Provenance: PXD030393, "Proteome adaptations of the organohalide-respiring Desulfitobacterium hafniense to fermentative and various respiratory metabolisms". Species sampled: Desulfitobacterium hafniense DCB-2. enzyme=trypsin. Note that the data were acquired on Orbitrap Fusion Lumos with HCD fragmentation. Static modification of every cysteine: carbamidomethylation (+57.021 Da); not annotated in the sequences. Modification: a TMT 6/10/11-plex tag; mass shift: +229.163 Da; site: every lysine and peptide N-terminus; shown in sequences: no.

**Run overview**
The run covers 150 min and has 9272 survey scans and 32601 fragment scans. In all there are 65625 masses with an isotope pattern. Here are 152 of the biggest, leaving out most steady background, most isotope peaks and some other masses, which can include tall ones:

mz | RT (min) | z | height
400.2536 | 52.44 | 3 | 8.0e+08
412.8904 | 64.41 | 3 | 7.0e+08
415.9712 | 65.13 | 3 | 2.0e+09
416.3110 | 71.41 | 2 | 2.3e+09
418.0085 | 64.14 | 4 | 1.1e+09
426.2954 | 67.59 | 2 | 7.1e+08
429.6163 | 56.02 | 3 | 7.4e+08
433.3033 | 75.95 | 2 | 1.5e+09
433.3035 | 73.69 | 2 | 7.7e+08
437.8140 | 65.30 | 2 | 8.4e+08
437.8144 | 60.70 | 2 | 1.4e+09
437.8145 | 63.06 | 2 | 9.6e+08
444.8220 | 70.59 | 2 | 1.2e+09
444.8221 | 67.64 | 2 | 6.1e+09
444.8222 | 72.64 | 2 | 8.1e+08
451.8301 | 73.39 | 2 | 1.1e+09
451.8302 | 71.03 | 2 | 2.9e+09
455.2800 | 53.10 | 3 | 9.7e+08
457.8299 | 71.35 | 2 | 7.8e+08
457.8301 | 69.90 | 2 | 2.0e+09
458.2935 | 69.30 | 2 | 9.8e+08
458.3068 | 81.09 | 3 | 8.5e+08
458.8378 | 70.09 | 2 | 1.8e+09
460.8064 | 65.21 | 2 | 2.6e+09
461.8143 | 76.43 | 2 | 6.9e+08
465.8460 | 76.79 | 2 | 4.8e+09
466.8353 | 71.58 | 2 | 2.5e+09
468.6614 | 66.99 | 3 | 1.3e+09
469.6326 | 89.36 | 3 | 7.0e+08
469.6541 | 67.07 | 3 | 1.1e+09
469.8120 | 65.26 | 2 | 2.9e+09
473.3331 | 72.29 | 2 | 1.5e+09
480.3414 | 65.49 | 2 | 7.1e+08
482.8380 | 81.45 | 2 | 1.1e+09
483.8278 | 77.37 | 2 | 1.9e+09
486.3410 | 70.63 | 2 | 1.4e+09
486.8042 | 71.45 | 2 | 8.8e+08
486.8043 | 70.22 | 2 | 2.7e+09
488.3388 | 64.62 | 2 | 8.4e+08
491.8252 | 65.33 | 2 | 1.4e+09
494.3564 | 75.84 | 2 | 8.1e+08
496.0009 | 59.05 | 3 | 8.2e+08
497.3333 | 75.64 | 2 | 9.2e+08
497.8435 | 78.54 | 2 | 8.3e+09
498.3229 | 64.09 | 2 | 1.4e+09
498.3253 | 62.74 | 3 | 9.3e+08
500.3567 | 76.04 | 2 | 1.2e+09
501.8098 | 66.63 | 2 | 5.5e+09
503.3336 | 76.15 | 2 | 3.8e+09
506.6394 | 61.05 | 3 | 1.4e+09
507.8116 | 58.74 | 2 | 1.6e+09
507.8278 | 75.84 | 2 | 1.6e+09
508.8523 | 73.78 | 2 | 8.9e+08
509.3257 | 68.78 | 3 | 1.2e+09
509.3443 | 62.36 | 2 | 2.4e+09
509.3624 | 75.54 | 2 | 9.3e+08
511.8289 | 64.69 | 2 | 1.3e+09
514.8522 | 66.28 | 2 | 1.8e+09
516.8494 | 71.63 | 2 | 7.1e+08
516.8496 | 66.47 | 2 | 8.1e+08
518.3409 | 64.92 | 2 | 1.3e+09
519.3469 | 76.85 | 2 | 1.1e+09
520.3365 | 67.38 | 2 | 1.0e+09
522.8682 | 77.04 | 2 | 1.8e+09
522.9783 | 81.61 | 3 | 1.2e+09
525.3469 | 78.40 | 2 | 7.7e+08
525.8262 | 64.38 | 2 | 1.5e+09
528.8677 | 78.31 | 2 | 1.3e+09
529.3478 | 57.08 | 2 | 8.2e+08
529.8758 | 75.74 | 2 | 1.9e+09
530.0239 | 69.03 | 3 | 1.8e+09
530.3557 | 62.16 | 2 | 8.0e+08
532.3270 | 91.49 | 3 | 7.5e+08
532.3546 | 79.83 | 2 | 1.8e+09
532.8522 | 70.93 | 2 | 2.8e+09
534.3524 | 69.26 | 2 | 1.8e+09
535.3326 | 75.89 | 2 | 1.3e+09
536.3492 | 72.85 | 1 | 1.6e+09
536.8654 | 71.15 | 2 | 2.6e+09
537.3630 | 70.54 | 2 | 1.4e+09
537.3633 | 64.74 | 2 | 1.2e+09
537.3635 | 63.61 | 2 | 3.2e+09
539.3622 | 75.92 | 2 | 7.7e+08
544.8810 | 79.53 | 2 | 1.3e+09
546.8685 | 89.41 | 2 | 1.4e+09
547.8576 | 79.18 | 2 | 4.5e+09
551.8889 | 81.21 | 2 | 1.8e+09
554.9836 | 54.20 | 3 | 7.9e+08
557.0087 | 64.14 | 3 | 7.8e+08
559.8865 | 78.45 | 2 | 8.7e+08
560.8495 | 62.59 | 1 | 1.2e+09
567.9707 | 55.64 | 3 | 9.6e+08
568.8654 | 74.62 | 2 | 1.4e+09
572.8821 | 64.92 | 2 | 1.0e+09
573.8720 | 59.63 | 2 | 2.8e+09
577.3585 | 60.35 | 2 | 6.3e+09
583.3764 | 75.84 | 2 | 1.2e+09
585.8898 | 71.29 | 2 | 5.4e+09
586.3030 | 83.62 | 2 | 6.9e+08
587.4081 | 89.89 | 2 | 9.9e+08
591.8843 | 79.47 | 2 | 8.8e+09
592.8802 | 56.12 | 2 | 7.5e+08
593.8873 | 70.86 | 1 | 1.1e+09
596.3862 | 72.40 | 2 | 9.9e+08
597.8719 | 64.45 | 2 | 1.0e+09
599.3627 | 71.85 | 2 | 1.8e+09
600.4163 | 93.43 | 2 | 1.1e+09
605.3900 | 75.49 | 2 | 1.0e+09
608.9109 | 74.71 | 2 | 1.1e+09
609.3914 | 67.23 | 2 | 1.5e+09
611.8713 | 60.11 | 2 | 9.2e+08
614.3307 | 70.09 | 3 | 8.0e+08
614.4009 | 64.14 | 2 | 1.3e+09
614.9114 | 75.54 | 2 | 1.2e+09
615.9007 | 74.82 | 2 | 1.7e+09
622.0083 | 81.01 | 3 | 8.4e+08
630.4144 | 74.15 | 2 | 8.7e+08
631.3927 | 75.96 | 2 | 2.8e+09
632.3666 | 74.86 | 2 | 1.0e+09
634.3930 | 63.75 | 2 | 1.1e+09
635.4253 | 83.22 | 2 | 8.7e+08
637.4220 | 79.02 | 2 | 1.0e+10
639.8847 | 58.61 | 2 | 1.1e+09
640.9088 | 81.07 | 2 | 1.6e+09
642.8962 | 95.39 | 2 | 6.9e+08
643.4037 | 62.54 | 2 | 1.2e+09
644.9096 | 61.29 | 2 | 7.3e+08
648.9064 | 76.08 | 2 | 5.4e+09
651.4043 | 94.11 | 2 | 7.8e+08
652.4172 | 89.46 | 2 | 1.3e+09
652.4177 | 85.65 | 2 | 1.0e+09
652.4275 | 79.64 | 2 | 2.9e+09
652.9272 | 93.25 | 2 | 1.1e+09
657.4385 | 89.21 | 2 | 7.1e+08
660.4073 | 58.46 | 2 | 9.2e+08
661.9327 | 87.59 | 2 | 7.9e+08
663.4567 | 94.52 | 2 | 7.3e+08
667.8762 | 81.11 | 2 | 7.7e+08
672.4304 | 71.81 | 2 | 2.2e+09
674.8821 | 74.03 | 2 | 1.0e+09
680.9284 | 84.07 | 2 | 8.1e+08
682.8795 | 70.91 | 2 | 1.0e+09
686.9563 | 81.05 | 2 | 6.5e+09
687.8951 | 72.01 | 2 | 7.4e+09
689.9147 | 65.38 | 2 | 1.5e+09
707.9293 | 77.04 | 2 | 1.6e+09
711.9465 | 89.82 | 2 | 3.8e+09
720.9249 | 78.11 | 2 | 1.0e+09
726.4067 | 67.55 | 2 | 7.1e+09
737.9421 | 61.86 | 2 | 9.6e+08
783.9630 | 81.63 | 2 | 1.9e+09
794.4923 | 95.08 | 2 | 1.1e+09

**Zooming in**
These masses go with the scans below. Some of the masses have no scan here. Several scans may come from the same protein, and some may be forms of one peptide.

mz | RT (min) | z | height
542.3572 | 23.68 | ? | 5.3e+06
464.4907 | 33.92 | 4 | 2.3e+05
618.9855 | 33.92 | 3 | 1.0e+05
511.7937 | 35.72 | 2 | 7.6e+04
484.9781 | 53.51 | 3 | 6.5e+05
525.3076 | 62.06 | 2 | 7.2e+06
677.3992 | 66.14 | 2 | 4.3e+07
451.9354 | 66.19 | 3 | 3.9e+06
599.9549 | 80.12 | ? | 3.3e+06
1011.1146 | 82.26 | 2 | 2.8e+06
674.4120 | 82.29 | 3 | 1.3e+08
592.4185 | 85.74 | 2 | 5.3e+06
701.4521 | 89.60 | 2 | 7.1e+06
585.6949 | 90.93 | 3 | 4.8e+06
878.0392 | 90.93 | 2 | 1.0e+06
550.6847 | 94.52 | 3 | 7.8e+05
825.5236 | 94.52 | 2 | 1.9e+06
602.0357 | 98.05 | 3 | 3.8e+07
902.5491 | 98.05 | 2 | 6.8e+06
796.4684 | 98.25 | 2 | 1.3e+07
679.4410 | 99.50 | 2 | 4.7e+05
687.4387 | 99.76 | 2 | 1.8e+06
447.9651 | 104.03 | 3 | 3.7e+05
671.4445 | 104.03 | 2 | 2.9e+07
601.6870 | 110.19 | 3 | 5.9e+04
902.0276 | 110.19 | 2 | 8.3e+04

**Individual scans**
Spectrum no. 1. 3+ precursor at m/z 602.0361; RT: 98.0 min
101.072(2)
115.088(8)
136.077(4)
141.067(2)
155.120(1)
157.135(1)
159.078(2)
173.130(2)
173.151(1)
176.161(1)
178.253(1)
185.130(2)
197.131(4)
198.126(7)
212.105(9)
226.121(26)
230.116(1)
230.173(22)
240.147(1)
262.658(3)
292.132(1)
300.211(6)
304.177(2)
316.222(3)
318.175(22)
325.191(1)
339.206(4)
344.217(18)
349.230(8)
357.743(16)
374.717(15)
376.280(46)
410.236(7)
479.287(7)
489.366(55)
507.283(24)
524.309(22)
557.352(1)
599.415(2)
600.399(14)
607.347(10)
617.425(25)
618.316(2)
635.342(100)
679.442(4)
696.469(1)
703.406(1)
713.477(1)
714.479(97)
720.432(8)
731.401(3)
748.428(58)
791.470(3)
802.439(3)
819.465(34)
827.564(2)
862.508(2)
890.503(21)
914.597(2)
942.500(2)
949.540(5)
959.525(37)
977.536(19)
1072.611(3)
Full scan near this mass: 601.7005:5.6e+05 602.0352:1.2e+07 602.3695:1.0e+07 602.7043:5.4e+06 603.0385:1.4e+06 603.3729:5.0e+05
Labelled peaks:
ion	m/z
y1	376.280
y2	489.366
y3	617.425
y4	714.479
y4²⁺	357.743
y5	827.564
y6	914.597
b1	344.217
b2	507.283
b3	635.342
b4	748.428
b5	819.465
b6	890.503
b7	977.536
y3-H2O	599.415
y3-NH3	600.399
y4-H2O	696.469
y4-NH3²⁺	349.230
b3-NH3	618.316
b4-NH3	731.401
b5-NH3	802.439
b7-H2O	959.525
b8-H2O	1072.611
a1	316.222
a2	479.287
a3	607.347
a4	720.432
a5	791.470
a6	862.508
a7	949.540
internal AS-H2O	141.067
internal LA-CO	157.135
internal AS	159.078
internal LA	185.130
internal PQ-CO	198.126
internal AAS-H2O	212.105
internal PQ	226.121
internal AAS	230.116
internal YQ	292.132
internal LPQ	339.206
Imm-Q	101.072
Imm-Y	136.077
tag ion	230.173
Sequences that fit: {"NYQLAASLPQLK": "99%"}
Protein: 2-dehydropantoate 2-reductase (Dhaf_0294, B8G0U3)

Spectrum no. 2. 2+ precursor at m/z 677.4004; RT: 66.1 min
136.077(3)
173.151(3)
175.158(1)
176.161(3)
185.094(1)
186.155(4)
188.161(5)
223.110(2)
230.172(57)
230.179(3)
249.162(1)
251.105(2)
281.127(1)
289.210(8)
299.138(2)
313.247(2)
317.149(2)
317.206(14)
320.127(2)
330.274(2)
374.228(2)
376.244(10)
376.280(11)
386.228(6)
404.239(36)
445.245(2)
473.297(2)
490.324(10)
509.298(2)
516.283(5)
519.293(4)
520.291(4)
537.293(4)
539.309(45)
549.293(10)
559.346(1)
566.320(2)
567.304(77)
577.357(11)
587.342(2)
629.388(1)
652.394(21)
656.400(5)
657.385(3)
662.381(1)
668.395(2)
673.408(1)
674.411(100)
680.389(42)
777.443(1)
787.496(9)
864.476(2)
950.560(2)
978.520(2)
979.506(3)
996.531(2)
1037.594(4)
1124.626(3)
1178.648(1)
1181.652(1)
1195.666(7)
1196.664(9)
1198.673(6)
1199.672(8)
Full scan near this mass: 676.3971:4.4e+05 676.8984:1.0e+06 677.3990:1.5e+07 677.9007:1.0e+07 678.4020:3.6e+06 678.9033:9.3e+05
Labelled peaks:
ion	m/z
y1	376.280
y2	490.324
y3	577.357
y4	674.411
y5	787.496
y6	950.560
y7	1037.594
b1	317.206
b2	404.239
b3	567.304
b4	680.389
b5	777.443
b6	864.476
b7	978.520
y2-NH3	473.297
y3-H2O	559.346
y4-H2O	656.400
y4-NH3	657.385
b2-H2O	386.228
b3-H2O	549.293
b4-H2O	662.381
a1	289.210
a2	376.244
a3	539.309
a4	652.394
p-H2O²⁺	668.395
internal PS	185.094
internal SY-CO	223.110
internal SY	251.105
internal PSN-H2O	281.127
internal PSN	299.138
Imm-Y	136.077
tag ion	230.172
Sequences that fit: {"SSYIPSNK": "99%"}
Protein: VanW family protein (Dhaf_4437, B8FVP0)

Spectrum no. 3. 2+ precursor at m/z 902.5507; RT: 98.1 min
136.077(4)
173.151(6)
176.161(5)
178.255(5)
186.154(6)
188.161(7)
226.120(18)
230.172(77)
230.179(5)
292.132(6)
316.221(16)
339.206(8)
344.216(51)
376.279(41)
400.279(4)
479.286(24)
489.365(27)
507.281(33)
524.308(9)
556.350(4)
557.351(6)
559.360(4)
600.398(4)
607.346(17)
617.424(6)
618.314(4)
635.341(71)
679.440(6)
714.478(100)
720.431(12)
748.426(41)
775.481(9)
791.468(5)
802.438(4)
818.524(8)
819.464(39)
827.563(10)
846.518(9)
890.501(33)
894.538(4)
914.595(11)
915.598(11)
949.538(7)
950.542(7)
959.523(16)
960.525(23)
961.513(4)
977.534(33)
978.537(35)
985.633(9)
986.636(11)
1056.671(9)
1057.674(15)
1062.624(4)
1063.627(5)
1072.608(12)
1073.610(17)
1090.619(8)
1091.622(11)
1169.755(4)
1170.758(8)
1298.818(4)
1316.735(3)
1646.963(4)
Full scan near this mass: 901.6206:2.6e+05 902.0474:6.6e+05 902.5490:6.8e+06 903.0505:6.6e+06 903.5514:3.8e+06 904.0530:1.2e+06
The same neutral mass as scan 1, at another charge and at about the same time. Recurring here: scan 1's b6, b7, y1, y2, y3, y4, y5 and y6.
Labelled peaks:
ion	m/z
y1	376.279
y2	489.365
y3	617.424
y4	714.478
y5	827.563
y6	914.595
y7	985.633
y8	1056.671
y9	1169.755
b1	344.216
b2	507.281
b3	635.341
b4	748.426
b5	819.464
b6	890.501
b7	977.534
b8	1090.619
y3-NH3	600.398
b3-NH3	618.314
b5-NH3	802.438
b7-H2O	959.523
b8-H2O	1072.608
a1	316.221
a2	479.286
a3	607.346
a4	720.431
a5	791.468
a7	949.538
a8	1062.624
internal PQ	226.120
internal YQ	292.132
internal LPQ	339.206
Imm-Y	136.077
tag ion	230.172
y6+i	915.598
a7+i	950.542
b7+i	978.537
y7+i	986.636
b8+i	1091.622
Sequences that fit: {"NYQLAASLPQLK": "99%"}
Protein: 2-dehydropantoate 2-reductase (Dhaf_0294, B8G0U3)

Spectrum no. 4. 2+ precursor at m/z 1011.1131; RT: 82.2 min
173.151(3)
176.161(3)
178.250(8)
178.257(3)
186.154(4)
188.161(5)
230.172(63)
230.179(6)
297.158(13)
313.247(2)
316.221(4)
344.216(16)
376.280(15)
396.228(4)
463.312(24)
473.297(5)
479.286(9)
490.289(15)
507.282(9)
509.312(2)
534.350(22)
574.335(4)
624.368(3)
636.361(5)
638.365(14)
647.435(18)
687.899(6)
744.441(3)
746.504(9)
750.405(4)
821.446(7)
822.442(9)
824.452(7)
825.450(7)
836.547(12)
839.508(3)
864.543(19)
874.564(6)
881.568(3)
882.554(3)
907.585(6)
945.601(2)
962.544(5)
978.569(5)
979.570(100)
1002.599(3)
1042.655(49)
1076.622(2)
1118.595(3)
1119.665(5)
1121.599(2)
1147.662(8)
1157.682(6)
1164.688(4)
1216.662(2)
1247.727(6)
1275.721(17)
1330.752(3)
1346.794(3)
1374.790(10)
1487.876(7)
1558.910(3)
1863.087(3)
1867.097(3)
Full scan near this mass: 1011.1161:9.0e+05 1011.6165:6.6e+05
Labelled peaks:
ion	m/z
y1	376.280
y2	463.312
y3	534.350
y4	647.435
y5	746.504
y6	874.564
y7	945.601
y8	1042.655
y9	1157.682
y11²⁺	839.508
b1	344.216
b2	507.282
b3	864.543
b4	979.570
b5	1076.622
b6	1147.662
b6²⁺	574.335
b7	1275.721
b7²⁺	638.365
b8	1374.790
b8²⁺	687.899
b9	1487.876
b9²⁺	744.441
b10	1558.910
b4-NH3	962.544
a1	316.221
a2	479.286
a3	836.547
a6	1119.665
a7	1247.727
a8	1346.794
p-NH3²⁺	1002.599
internal PAQ	297.158
internal PAQV	396.228
internal KD	473.297
internal PAQVL	509.312
internal YKD	636.361
tag ion	230.172
Sequences that fit: {"NYKDPAQVLASK": "99%"}
Protein: Uncharacterized protein (Dhaf_3720, B8FRH6)

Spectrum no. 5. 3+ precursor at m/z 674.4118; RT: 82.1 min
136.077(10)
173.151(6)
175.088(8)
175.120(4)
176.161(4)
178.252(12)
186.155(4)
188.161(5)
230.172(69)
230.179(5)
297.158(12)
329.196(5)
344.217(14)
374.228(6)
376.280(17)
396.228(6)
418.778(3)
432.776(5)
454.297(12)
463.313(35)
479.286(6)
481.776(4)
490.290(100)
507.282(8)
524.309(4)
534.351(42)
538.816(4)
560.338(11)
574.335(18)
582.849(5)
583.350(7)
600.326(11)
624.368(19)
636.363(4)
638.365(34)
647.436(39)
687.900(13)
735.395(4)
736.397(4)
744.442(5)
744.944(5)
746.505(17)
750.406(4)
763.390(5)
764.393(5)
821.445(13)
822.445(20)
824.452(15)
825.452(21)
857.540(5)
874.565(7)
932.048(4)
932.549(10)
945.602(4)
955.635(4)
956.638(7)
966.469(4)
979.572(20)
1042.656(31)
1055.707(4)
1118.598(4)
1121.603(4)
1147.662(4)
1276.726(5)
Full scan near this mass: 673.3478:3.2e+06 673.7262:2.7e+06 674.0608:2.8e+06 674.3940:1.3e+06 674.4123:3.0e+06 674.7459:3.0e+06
The same neutral mass as scan 4, in a different charge state and at about the same time. The peaks in common include that scan's y1, y2, y3, y4, y5, y6, y7 and y8.
Labelled peaks:
ion	m/z
y1	376.280
y2	463.313
y3	534.351
y4	647.436
y5	746.505
y6	874.565
y7	945.602
y8	1042.656
b1	344.217
b2	507.282
b3²⁺	432.776
b4	979.572
b4²⁺	490.290
b5²⁺	538.816
b6	1147.662
b6²⁺	574.335
b7²⁺	638.365
b8²⁺	687.900
b9²⁺	744.442
y6-NH3	857.540
b4-NH3²⁺	481.776
a2	479.286
internal PAQ	297.158
internal PAQV	396.228
internal YKD	636.363
Imm-Y	136.077
tag ion	230.172
b9²⁺+i	744.944
Sequences that fit: {"NYKDPAQVLASK": "99%"}
Protein: Uncharacterized protein (Dhaf_3720, B8FRH6)

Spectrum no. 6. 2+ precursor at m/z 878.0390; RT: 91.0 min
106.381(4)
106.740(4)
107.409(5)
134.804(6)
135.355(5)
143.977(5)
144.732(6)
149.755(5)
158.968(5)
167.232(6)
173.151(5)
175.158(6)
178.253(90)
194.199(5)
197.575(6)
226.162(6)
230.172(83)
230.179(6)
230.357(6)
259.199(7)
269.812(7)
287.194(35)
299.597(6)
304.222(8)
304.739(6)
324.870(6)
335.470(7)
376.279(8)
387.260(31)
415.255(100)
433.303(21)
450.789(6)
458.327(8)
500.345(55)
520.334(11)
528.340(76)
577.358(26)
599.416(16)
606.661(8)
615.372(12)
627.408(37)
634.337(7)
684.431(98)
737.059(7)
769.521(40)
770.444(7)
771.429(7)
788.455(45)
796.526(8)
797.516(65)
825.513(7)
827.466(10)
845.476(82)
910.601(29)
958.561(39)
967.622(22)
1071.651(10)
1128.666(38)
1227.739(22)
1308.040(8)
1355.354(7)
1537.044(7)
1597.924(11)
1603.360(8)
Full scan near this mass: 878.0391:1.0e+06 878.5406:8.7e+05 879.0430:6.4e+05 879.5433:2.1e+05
Labelled peaks:
ion	m/z
y1	376.279
y2	433.303
y3	520.334
y4	577.358
y6	788.455
y7	845.476
y8	958.561
y9	1071.651
y10	1128.666
y11	1227.739
b1	287.194
b2	415.255
b3	528.340
b4	627.408
b5	684.431
b6	797.516
b7	910.601
b8	967.622
y6-H2O	770.444
y6-NH3	771.429
y7-H2O	827.466
a1	259.199
a2	387.260
a3	500.345
a4	599.416
a6	769.521
tag ion	230.172
Sequences that fit: {"GQIVGLLGPNGSGK": "99%"}
Protein: ABC transporter related (Dhaf_2548, B8FV66)

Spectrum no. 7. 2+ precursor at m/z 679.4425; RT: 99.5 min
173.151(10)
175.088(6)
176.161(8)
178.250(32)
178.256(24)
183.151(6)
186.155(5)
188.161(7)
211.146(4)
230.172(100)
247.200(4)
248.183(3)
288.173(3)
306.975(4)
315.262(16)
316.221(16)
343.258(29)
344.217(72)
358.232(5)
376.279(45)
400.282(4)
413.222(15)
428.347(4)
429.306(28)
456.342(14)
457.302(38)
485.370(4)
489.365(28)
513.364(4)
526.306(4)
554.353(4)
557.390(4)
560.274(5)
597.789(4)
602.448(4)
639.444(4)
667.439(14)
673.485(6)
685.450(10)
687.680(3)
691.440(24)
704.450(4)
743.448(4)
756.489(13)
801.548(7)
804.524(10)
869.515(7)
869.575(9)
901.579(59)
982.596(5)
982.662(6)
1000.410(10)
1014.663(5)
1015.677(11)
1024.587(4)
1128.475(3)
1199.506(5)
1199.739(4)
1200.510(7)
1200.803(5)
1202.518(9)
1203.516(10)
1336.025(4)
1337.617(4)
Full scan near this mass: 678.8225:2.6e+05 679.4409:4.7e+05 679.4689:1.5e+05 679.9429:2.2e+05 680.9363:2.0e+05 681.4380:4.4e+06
Labelled peaks:
ion	m/z
y1	376.279
y2	489.365
y3	691.440
y4	804.524
y5	901.579
y6	1014.663
b1	344.217
b2	457.302
b3	554.353
b4	667.439
b5	869.515
b6	982.596
a1	316.221
a2	429.306
a4	639.444
internal IP-CO	183.151
internal IP	211.146
internal PIW[+15.9949]	413.222
internal IPIW[+15.9949]	526.306
tag ion	230.172
Sequences that fit: {"NIPIW[+15.9949]IK": "90%"}
Protein: Aspartokinase (Dhaf_3659, B8FQY9)

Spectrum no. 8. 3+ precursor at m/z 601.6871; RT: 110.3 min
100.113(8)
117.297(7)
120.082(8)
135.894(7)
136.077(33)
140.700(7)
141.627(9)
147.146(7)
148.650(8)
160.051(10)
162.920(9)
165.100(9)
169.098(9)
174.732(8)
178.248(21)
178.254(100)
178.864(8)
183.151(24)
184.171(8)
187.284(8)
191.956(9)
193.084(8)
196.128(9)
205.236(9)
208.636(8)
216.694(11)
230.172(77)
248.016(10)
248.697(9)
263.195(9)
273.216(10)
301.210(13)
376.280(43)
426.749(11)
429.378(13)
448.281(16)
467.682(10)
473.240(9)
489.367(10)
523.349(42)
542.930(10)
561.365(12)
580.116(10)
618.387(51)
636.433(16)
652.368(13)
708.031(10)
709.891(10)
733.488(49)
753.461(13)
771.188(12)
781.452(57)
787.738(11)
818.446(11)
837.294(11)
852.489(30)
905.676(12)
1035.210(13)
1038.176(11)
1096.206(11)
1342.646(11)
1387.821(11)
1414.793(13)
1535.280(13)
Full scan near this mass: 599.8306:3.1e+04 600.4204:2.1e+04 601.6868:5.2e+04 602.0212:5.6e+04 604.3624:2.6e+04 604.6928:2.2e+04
Labelled peaks:
ion	m/z
y1	376.280
y2	523.349
y3	636.433
y4	733.488
b1	301.210
b2	448.281
b3	561.365
b4	618.387
b5	781.452
b6	852.489
a1	273.216
a5	753.461
Imm-F	120.082
Imm-Y	136.077
tag ion	230.172
Sequences that fit: {"AFIGYAM[+15.9949]APLFK": "99%"}
Protein: 4Fe-4S ferredoxin-type domain-containing protein (Dhaf_2860, B8FXG4)

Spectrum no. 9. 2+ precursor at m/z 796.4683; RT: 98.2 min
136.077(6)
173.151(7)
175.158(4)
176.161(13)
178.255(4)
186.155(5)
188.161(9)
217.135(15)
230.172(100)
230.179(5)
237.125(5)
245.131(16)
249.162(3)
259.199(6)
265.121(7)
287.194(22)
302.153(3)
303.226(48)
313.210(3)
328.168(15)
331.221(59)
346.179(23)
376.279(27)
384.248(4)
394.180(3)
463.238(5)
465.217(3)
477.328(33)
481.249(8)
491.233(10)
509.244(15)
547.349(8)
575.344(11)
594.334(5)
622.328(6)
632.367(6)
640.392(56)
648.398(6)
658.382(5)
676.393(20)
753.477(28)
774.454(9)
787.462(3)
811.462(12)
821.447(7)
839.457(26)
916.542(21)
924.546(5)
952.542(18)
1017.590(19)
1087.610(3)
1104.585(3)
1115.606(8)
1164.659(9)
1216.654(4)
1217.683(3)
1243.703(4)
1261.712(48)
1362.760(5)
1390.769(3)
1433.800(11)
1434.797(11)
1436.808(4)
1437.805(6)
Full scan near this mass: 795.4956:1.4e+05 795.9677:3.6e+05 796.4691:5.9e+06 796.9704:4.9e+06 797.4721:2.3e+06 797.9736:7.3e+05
Labelled peaks:
ion	m/z
y1	376.279
y2	477.328
y3	640.392
y4	753.477
y5	916.542
y6	1017.590
y7	1164.659
y8	1261.712
b1	331.221
b3	575.344
b4	676.393
b5	839.457
b6	952.542
b7	1115.606
b8	1216.654
y8-H2O	1243.703
b4-H2O	658.382
b5-H2O	821.447
a1	303.226
a3	547.349
a4	648.398
a5	811.462
a6	924.546
a7	1087.610
p-H2O²⁺	787.462
internal PF-CO	217.135
internal TY-CO	237.125
internal PF	245.131
internal TY	265.121
internal PFT-H2O	328.168
internal PFT	346.179
internal PFTY	509.244
internal PFTYI	622.328
Imm-Y	136.077
tag ion	230.172
Sequences that fit: {"TPFTYIYTK": "99%"}
Protein: Cupin 2 conserved barrel domain protein (Dhaf_1181, B8G124)

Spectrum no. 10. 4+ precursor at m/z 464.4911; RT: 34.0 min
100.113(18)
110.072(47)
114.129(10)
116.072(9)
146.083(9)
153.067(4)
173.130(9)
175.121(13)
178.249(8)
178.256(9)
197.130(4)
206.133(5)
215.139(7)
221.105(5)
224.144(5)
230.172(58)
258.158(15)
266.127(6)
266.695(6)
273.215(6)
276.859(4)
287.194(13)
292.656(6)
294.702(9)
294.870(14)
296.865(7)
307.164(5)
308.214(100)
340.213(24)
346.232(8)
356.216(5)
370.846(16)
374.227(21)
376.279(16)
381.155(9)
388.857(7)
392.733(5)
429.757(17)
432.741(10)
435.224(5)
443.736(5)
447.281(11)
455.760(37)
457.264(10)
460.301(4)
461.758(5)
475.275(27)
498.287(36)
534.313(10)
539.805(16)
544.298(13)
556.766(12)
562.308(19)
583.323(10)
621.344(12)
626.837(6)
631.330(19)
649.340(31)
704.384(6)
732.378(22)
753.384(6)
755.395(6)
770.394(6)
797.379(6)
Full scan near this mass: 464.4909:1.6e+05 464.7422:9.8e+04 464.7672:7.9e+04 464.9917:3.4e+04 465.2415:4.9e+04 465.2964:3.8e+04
Labelled peaks:
ion	m/z
y1	376.279
y2²⁺	266.695
y3²⁺	340.213
y5²⁺	461.758
b1	287.194
b2	374.227
b3	475.275
b4	562.308
b5	649.340
y3-CH4SO²⁺	308.214
y5-CH4SO²⁺	429.757
b2-H2O	356.216
b3-H2O	457.264
b4-H2O	544.298
b5-H2O	631.330
b6-CH4SO	732.378
a2	346.232
a3	447.281
a4	534.313
a5	621.344
internal HQD	381.155
Imm-H	110.072
tag ion	230.172
Sequences that fit: {"GSTSSM[+15.9949]HQDM[+15.9949]RK": "99%"}
Protein: 2-dehydropantoate 2-reductase (Dhaf_0294, B8G0U3)

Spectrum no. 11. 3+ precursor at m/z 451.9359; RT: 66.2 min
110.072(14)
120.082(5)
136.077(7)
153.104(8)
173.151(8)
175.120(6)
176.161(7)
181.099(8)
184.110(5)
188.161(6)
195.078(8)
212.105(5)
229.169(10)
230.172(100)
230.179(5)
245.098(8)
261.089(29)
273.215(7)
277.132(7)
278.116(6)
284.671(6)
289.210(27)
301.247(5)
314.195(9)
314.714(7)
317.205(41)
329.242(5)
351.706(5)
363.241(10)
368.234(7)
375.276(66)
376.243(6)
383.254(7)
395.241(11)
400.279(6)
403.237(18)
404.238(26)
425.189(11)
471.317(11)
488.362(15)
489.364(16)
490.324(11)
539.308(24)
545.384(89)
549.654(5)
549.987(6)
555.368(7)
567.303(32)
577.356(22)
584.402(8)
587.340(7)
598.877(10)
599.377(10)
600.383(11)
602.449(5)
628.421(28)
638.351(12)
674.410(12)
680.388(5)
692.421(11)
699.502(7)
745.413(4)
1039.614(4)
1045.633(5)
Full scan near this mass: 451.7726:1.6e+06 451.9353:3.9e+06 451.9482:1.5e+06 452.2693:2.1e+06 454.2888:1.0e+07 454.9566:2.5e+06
Same neutral mass as scan 2, in a different charge state and at about the same time. Recurring here: that scan's b1, b2, b3, b4, y2, y3 and y4.
Labelled peaks:
ion	m/z
y2	490.324
y3	577.356
y4	674.410
b1	317.205
b2	404.238
b3	567.303
b4	680.388
a1	289.210
a2	376.243
a3	539.308
Imm-Y	136.077
tag ion	230.172
Sequences that fit: {"SSYIPSNK": "98%"}
Protein: VanW family protein (Dhaf_4437, B8FVP0)

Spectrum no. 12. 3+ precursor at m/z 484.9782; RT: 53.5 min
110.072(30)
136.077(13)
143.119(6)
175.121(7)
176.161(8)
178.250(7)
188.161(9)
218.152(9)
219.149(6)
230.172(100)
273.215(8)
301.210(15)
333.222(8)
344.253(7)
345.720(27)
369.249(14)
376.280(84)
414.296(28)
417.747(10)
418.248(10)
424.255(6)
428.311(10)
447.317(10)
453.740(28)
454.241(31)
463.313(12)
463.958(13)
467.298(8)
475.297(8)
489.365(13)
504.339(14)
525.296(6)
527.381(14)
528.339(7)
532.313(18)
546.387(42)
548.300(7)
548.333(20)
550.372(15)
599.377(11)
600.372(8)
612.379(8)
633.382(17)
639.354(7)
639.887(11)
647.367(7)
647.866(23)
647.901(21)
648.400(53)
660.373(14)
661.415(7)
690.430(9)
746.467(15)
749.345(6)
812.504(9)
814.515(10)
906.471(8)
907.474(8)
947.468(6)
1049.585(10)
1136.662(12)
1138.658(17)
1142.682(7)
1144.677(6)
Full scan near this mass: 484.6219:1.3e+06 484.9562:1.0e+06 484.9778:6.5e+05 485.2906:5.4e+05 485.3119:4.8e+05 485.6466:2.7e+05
Labelled peaks:
ion	m/z
y1	376.280
y2	504.339
y3	633.382
y4	746.467
b1	301.210
b2	414.296
b6²⁺	475.297
b4-NH3	690.430
b4-NH3²⁺	345.720
a1	273.215
Imm-H	110.072
tag ion	230.172
Sequences that fit: {"ALHRLEQK": "99%"}
Protein: Adenosylcobinamide kinase (Dhaf_3286, B8G2F4)

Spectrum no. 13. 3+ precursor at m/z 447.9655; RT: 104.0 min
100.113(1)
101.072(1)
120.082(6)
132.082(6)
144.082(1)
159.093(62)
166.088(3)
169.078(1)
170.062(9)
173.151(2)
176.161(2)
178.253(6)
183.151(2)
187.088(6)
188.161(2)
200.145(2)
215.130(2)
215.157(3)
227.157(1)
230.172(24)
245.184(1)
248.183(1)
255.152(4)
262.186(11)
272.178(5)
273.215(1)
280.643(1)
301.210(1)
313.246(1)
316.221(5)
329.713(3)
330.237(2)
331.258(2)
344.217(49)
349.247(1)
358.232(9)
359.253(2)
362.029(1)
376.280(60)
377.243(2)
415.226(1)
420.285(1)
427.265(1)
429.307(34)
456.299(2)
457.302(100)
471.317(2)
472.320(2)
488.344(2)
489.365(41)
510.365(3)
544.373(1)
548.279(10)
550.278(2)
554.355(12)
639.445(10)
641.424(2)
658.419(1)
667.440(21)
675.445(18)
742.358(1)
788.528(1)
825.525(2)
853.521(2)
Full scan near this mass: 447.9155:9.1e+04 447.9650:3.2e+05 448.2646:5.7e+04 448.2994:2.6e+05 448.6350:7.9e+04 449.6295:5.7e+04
Relative to scan 7, this peptide measures about 16.00 Da lighter. Recurring here: scan 7's b1, b2, b3, b4, y1 and y2. Shifted by that mass: scan 7's b5 to 853.521, y3 to 675.445, y4 to 788.528.
Labelled peaks:
ion	m/z
y1	376.280
y2	489.365
y2²⁺	245.184
y3	675.445
y4	788.528
b1	344.217
b2	457.302
b3	554.355
b4	667.440
b5	853.521
y1-NH3	359.253
y3-NH3	658.419
y3-NH3²⁺	329.713
a1	316.221
a2	429.307
a4	639.445
a5	825.525
Imm-W	159.093
tag ion	230.172
Sequences that fit: {"NIPIWIK": "99%"}
Protein: Aspartokinase (Dhaf_3659, B8FQY9)

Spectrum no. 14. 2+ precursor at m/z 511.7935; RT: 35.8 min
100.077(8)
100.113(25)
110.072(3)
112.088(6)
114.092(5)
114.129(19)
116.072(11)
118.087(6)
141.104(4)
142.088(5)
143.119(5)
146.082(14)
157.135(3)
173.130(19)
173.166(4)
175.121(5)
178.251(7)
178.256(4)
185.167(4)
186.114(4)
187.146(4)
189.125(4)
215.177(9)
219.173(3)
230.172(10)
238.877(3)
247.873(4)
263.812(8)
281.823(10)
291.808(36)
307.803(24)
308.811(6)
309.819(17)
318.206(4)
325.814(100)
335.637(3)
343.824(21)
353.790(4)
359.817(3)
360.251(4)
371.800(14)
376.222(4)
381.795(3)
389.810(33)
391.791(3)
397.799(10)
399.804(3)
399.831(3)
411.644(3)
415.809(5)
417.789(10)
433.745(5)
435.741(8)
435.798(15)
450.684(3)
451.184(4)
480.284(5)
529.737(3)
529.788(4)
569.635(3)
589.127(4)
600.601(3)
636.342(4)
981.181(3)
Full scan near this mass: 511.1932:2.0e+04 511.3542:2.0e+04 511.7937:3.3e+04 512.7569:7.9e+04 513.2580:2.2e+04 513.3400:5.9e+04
Labelled peaks: no ion series assigned
Sequences that fit: no reliable match

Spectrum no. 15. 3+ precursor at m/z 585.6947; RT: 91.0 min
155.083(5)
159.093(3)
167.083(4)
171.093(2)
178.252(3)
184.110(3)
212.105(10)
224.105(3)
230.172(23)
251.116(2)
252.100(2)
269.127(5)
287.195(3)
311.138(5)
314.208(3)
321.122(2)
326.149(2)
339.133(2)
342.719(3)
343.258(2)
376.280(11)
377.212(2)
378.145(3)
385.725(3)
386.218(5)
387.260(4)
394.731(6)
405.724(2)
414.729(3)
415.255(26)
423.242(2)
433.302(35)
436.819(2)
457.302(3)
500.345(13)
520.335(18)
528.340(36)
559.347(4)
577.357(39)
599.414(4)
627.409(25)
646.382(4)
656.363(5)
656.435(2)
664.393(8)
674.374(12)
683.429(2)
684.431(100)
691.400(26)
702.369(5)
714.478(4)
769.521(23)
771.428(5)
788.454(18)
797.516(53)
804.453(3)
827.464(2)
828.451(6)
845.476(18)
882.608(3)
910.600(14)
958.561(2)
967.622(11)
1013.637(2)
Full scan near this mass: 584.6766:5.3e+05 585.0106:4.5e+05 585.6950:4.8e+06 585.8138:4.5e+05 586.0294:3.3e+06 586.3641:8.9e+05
Same neutral mass as scan 6, at another charge and at about the same time. The peaks in common include that scan's b8, y1, y2, y3, y4, y6, y7 and y8.
Labelled peaks:
ion	m/z
y1	376.280
y2	433.302
y3	520.335
y4	577.357
y5	691.400
y6	788.454
y6²⁺	394.731
y7	845.476
y7²⁺	423.242
y8	958.561
b1	287.195
b2	415.255
b3	528.340
b4	627.409
b5	684.431
b6	797.516
b7	910.600
b8	967.622
y4-H2O	559.347
y5-NH3	674.374
y6-NH3	771.428
y6-H2O²⁺	385.725
y6-NH3²⁺	386.218
y7-H2O	827.464
y7-NH3	828.451
y7-NH3²⁺	414.729
a2	387.260
a3	500.345
a4	599.414
a5	656.435
a6	769.521
a7	882.608
internal GP	155.083
internal PN-CO	184.110
internal PN	212.105
internal GPN	269.127
internal GPNG	326.149
tag ion	230.172
Sequences that fit: {"GQIVGLLGPNGSGK": "99%"}
Protein: ABC transporter related (Dhaf_2548, B8FV66)

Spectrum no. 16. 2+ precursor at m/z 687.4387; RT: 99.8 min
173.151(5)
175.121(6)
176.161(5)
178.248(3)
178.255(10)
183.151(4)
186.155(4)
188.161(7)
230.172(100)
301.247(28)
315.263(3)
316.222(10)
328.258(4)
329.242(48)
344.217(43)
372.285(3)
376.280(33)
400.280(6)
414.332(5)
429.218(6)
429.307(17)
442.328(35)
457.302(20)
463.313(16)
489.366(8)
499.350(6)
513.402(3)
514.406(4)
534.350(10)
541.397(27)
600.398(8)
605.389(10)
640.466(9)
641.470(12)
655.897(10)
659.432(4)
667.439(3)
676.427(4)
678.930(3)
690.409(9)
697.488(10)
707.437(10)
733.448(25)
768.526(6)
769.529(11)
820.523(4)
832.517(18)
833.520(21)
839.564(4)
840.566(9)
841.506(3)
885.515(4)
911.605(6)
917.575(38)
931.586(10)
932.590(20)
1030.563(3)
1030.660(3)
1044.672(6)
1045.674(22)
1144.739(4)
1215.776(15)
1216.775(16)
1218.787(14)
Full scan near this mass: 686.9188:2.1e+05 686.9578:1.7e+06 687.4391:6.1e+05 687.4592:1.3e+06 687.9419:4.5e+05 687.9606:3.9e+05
Compared with scan 13, this peptide measures about 31.99 Da heavier. Recurring here: scan 13's b1, b2, b4, y1 and y2. Moved by the same mass: that scan's b5 to 885.515, y3 to 707.437, y4 to 820.523.
Labelled peaks:
ion	m/z
y1	376.280
y2	489.366
y3	707.437
y4	820.523
y5	917.575
y6	1030.660
b1	344.217
b2	457.302
b4	667.439
b5	885.515
y3-NH3	690.409
a1	316.222
a2	429.307
p-NH3²⁺	678.930
internal PIW[+31.9898]	429.218
tag ion	230.172
Sequences that fit: {"NIPIW[+31.9898]IK": "90%"}
Protein: Aspartokinase (Dhaf_3659, B8FQY9)

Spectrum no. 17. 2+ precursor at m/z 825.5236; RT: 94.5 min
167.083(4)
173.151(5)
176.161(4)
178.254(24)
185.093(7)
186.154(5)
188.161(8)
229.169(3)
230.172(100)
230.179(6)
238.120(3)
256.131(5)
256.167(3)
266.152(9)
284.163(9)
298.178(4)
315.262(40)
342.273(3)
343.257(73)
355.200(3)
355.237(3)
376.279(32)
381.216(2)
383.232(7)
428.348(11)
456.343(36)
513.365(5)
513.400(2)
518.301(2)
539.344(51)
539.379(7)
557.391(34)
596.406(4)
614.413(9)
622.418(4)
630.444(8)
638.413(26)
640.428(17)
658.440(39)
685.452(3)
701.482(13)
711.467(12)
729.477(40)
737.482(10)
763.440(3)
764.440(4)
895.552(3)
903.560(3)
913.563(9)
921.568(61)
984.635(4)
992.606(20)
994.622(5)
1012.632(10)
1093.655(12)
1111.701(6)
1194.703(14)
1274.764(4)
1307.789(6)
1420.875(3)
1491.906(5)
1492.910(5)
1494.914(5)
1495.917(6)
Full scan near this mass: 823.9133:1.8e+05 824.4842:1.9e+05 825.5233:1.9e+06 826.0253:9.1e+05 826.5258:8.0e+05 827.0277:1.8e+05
Labelled peaks:
ion	m/z
y1	376.279
y2	539.344
y3	638.413
y4	737.482
y6	921.568
y7	992.606
y8	1093.655
y9	1194.703
y10	1307.789
b1	343.257
b2	456.343
b3	557.391
b4	658.440
b5	729.477
b7	913.563
b8	1012.632
b9	1111.701
b10	1274.764
y6-H2O	903.560
b3-H2O	539.379
b4-H2O	640.428
b5-H2O	711.467
b7-H2O	895.552
b8-H2O	994.622
a1	315.262
a2	428.348
a4	630.444
a5	701.482
a8	984.635
internal PS-H2O	167.083
internal PS	185.093
internal APS-H2O	238.120
internal APS	256.131
internal PSV-H2O	266.152
internal PSV	284.163
internal APSV	355.200
internal PSVV	383.232
tag ion	230.172
Sequences that fit: {"LITTAPSVVYK": "99%"}
Protein: Elongation factor 4 (lepA, B8FUP2)

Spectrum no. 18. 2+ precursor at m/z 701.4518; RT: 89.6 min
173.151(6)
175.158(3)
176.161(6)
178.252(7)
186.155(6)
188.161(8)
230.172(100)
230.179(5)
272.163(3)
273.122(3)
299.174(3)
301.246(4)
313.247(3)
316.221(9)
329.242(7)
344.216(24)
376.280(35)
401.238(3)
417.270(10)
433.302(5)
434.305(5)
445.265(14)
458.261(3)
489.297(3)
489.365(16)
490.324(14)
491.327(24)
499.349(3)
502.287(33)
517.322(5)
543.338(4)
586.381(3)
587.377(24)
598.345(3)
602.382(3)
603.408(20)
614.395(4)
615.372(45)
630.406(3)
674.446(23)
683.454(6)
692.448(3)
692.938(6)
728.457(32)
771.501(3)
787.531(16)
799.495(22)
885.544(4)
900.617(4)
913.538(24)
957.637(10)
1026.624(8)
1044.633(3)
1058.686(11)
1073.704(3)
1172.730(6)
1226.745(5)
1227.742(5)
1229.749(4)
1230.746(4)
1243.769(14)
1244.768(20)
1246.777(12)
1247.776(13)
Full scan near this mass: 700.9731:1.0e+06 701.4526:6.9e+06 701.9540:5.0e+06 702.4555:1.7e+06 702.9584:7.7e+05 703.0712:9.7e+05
Labelled peaks:
ion	m/z
y1	376.280
y2	489.365
y3	603.408
y4	674.446
y5	787.531
y6	900.617
y7	957.637
y8	1058.686
b1	344.216
b2	445.265
b3	502.287
b4	615.372
b5	728.457
b6	799.495
b7	913.538
b8	1026.624
y3-NH3	586.381
b4-NH3	598.345
a1	316.221
a2	417.270
a4	587.377
a6	771.501
a7	885.544
p-H2O²⁺	692.448
p-NH3²⁺	692.938
internal TGL	272.163
internal LAN	299.174
tag ion	230.172
Sequences that fit: {"NTGLLANLK": "99%"}
Protein: VanW family protein (Dhaf_4437, B8FVP0)

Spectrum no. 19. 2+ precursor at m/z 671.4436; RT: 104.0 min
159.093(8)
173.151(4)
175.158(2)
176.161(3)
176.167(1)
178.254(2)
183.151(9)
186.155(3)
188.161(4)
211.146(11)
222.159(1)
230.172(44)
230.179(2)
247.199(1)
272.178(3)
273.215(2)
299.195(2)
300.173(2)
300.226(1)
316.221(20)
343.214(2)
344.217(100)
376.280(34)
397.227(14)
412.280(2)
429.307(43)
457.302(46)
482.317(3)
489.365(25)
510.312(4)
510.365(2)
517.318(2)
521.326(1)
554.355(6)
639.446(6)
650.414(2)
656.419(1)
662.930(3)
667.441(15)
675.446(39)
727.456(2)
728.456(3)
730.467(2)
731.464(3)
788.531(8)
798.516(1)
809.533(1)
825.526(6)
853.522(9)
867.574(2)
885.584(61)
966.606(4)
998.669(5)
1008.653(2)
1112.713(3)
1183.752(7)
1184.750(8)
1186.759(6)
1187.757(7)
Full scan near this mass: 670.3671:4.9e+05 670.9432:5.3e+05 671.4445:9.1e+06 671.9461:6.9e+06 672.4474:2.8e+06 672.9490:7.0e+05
The same neutral mass as scan 13, at another charge and at about the same time. Recurring here: scan 13's b2, b3, b4, b5, y1, y2, y3 and y4.
Labelled peaks:
ion	m/z
y1	376.280
y2	489.365
y3	675.446
y4	788.531
y5	885.584
y6	998.669
b1	344.217
b2	457.302
b3	554.355
b4	667.441
b5	853.522
b6	966.606
b4-NH3	650.414
a1	316.221
a2	429.307
a4	639.446
a5	825.526
p-NH3²⁺	662.930
internal IP-CO	183.151
internal IP	211.146
internal IW-CO	272.178
internal IW	300.173
internal PIW	397.227
internal IPIW	510.312
Imm-W	159.093
tag ion	230.172
Sequences that fit: {"NIPIWIK": "99%"}
Protein: Aspartokinase (Dhaf_3659, B8FQY9)

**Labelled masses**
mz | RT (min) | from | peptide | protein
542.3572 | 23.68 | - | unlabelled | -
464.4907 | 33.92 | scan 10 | GSTSSM[+15.9949]HQDM[+15.9949]RK | 2-dehydropantoate 2-reductase (B8G0U3)
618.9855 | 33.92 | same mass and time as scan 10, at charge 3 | GSTSSM[+15.9949]HQDM[+15.9949]RK | 2-dehydropantoate 2-reductase (B8G0U3)
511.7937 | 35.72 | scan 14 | unlabelled | -
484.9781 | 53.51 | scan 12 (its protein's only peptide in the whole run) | ALHRLEQK | Adenosylcobinamide kinase (B8G2F4) (rests on one peptide)
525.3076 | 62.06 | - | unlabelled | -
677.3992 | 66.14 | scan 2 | SSYIPSNK | VanW family protein (B8FVP0)
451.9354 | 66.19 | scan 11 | SSYIPSNK | VanW family protein (B8FVP0)
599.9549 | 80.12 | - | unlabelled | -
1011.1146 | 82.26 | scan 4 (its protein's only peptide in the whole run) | NYKDPAQVLASK | Uncharacterized protein (B8FRH6) (rests on one peptide)
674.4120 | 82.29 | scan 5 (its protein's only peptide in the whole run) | NYKDPAQVLASK | Uncharacterized protein (B8FRH6) (rests on one peptide)
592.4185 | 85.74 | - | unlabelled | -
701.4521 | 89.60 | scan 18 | NTGLLANLK | VanW family protein (B8FVP0)
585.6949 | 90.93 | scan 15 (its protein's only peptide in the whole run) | GQIVGLLGPNGSGK | ABC transporter related (B8FV66) (rests on one peptide)
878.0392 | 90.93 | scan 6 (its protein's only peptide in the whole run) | GQIVGLLGPNGSGK | ABC transporter related (B8FV66) (rests on one peptide)
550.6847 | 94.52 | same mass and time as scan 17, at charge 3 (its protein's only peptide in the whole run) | LITTAPSVVYK | lepA (rests on one peptide)
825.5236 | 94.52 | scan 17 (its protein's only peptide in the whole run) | LITTAPSVVYK | lepA (rests on one peptide)
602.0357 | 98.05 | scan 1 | NYQLAASLPQLK | 2-dehydropantoate 2-reductase (B8G0U3)
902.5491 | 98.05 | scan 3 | NYQLAASLPQLK | 2-dehydropantoate 2-reductase (B8G0U3)
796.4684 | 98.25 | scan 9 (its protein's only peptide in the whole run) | TPFTYIYTK | Cupin 2 conserved barrel domain protein (B8G124) (rests on one peptide)
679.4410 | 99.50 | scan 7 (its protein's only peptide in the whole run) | NIPIW[+15.9949]IK | Aspartokinase (B8FQY9) (rests on one peptide)
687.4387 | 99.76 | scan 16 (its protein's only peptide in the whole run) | NIPIW[+31.9898]IK | Aspartokinase (B8FQY9) (rests on one peptide)
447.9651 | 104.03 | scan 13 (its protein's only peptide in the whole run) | NIPIWIK | Aspartokinase (B8FQY9) (rests on one peptide)
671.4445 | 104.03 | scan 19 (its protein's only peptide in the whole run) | NIPIWIK | Aspartokinase (B8FQY9) (rests on one peptide)
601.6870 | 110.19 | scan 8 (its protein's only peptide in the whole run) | AFIGYAM[+15.9949]APLFK | 4Fe-4S ferredoxin-type domain-containing protein (B8FXG4) (rests on one peptide)
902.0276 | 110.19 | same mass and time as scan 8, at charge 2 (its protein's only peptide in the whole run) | AFIGYAM[+15.9949]APLFK | 4Fe-4S ferredoxin-type domain-containing protein (B8FXG4) (rests on one peptide)

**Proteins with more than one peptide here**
- Scans 1, 3 and 10: 2 peptides of 2-dehydropantoate 2-reductase (Dhaf_0294, B8G0U3). These scans cover residues 78-89 and 253-264 of its 307 residues.
- Scans 2, 11 and 18: 2 peptides of VanW family protein (Dhaf_4437, B8FVP0). These scans cover residues 299-307 and 431-438 of its 503 residues.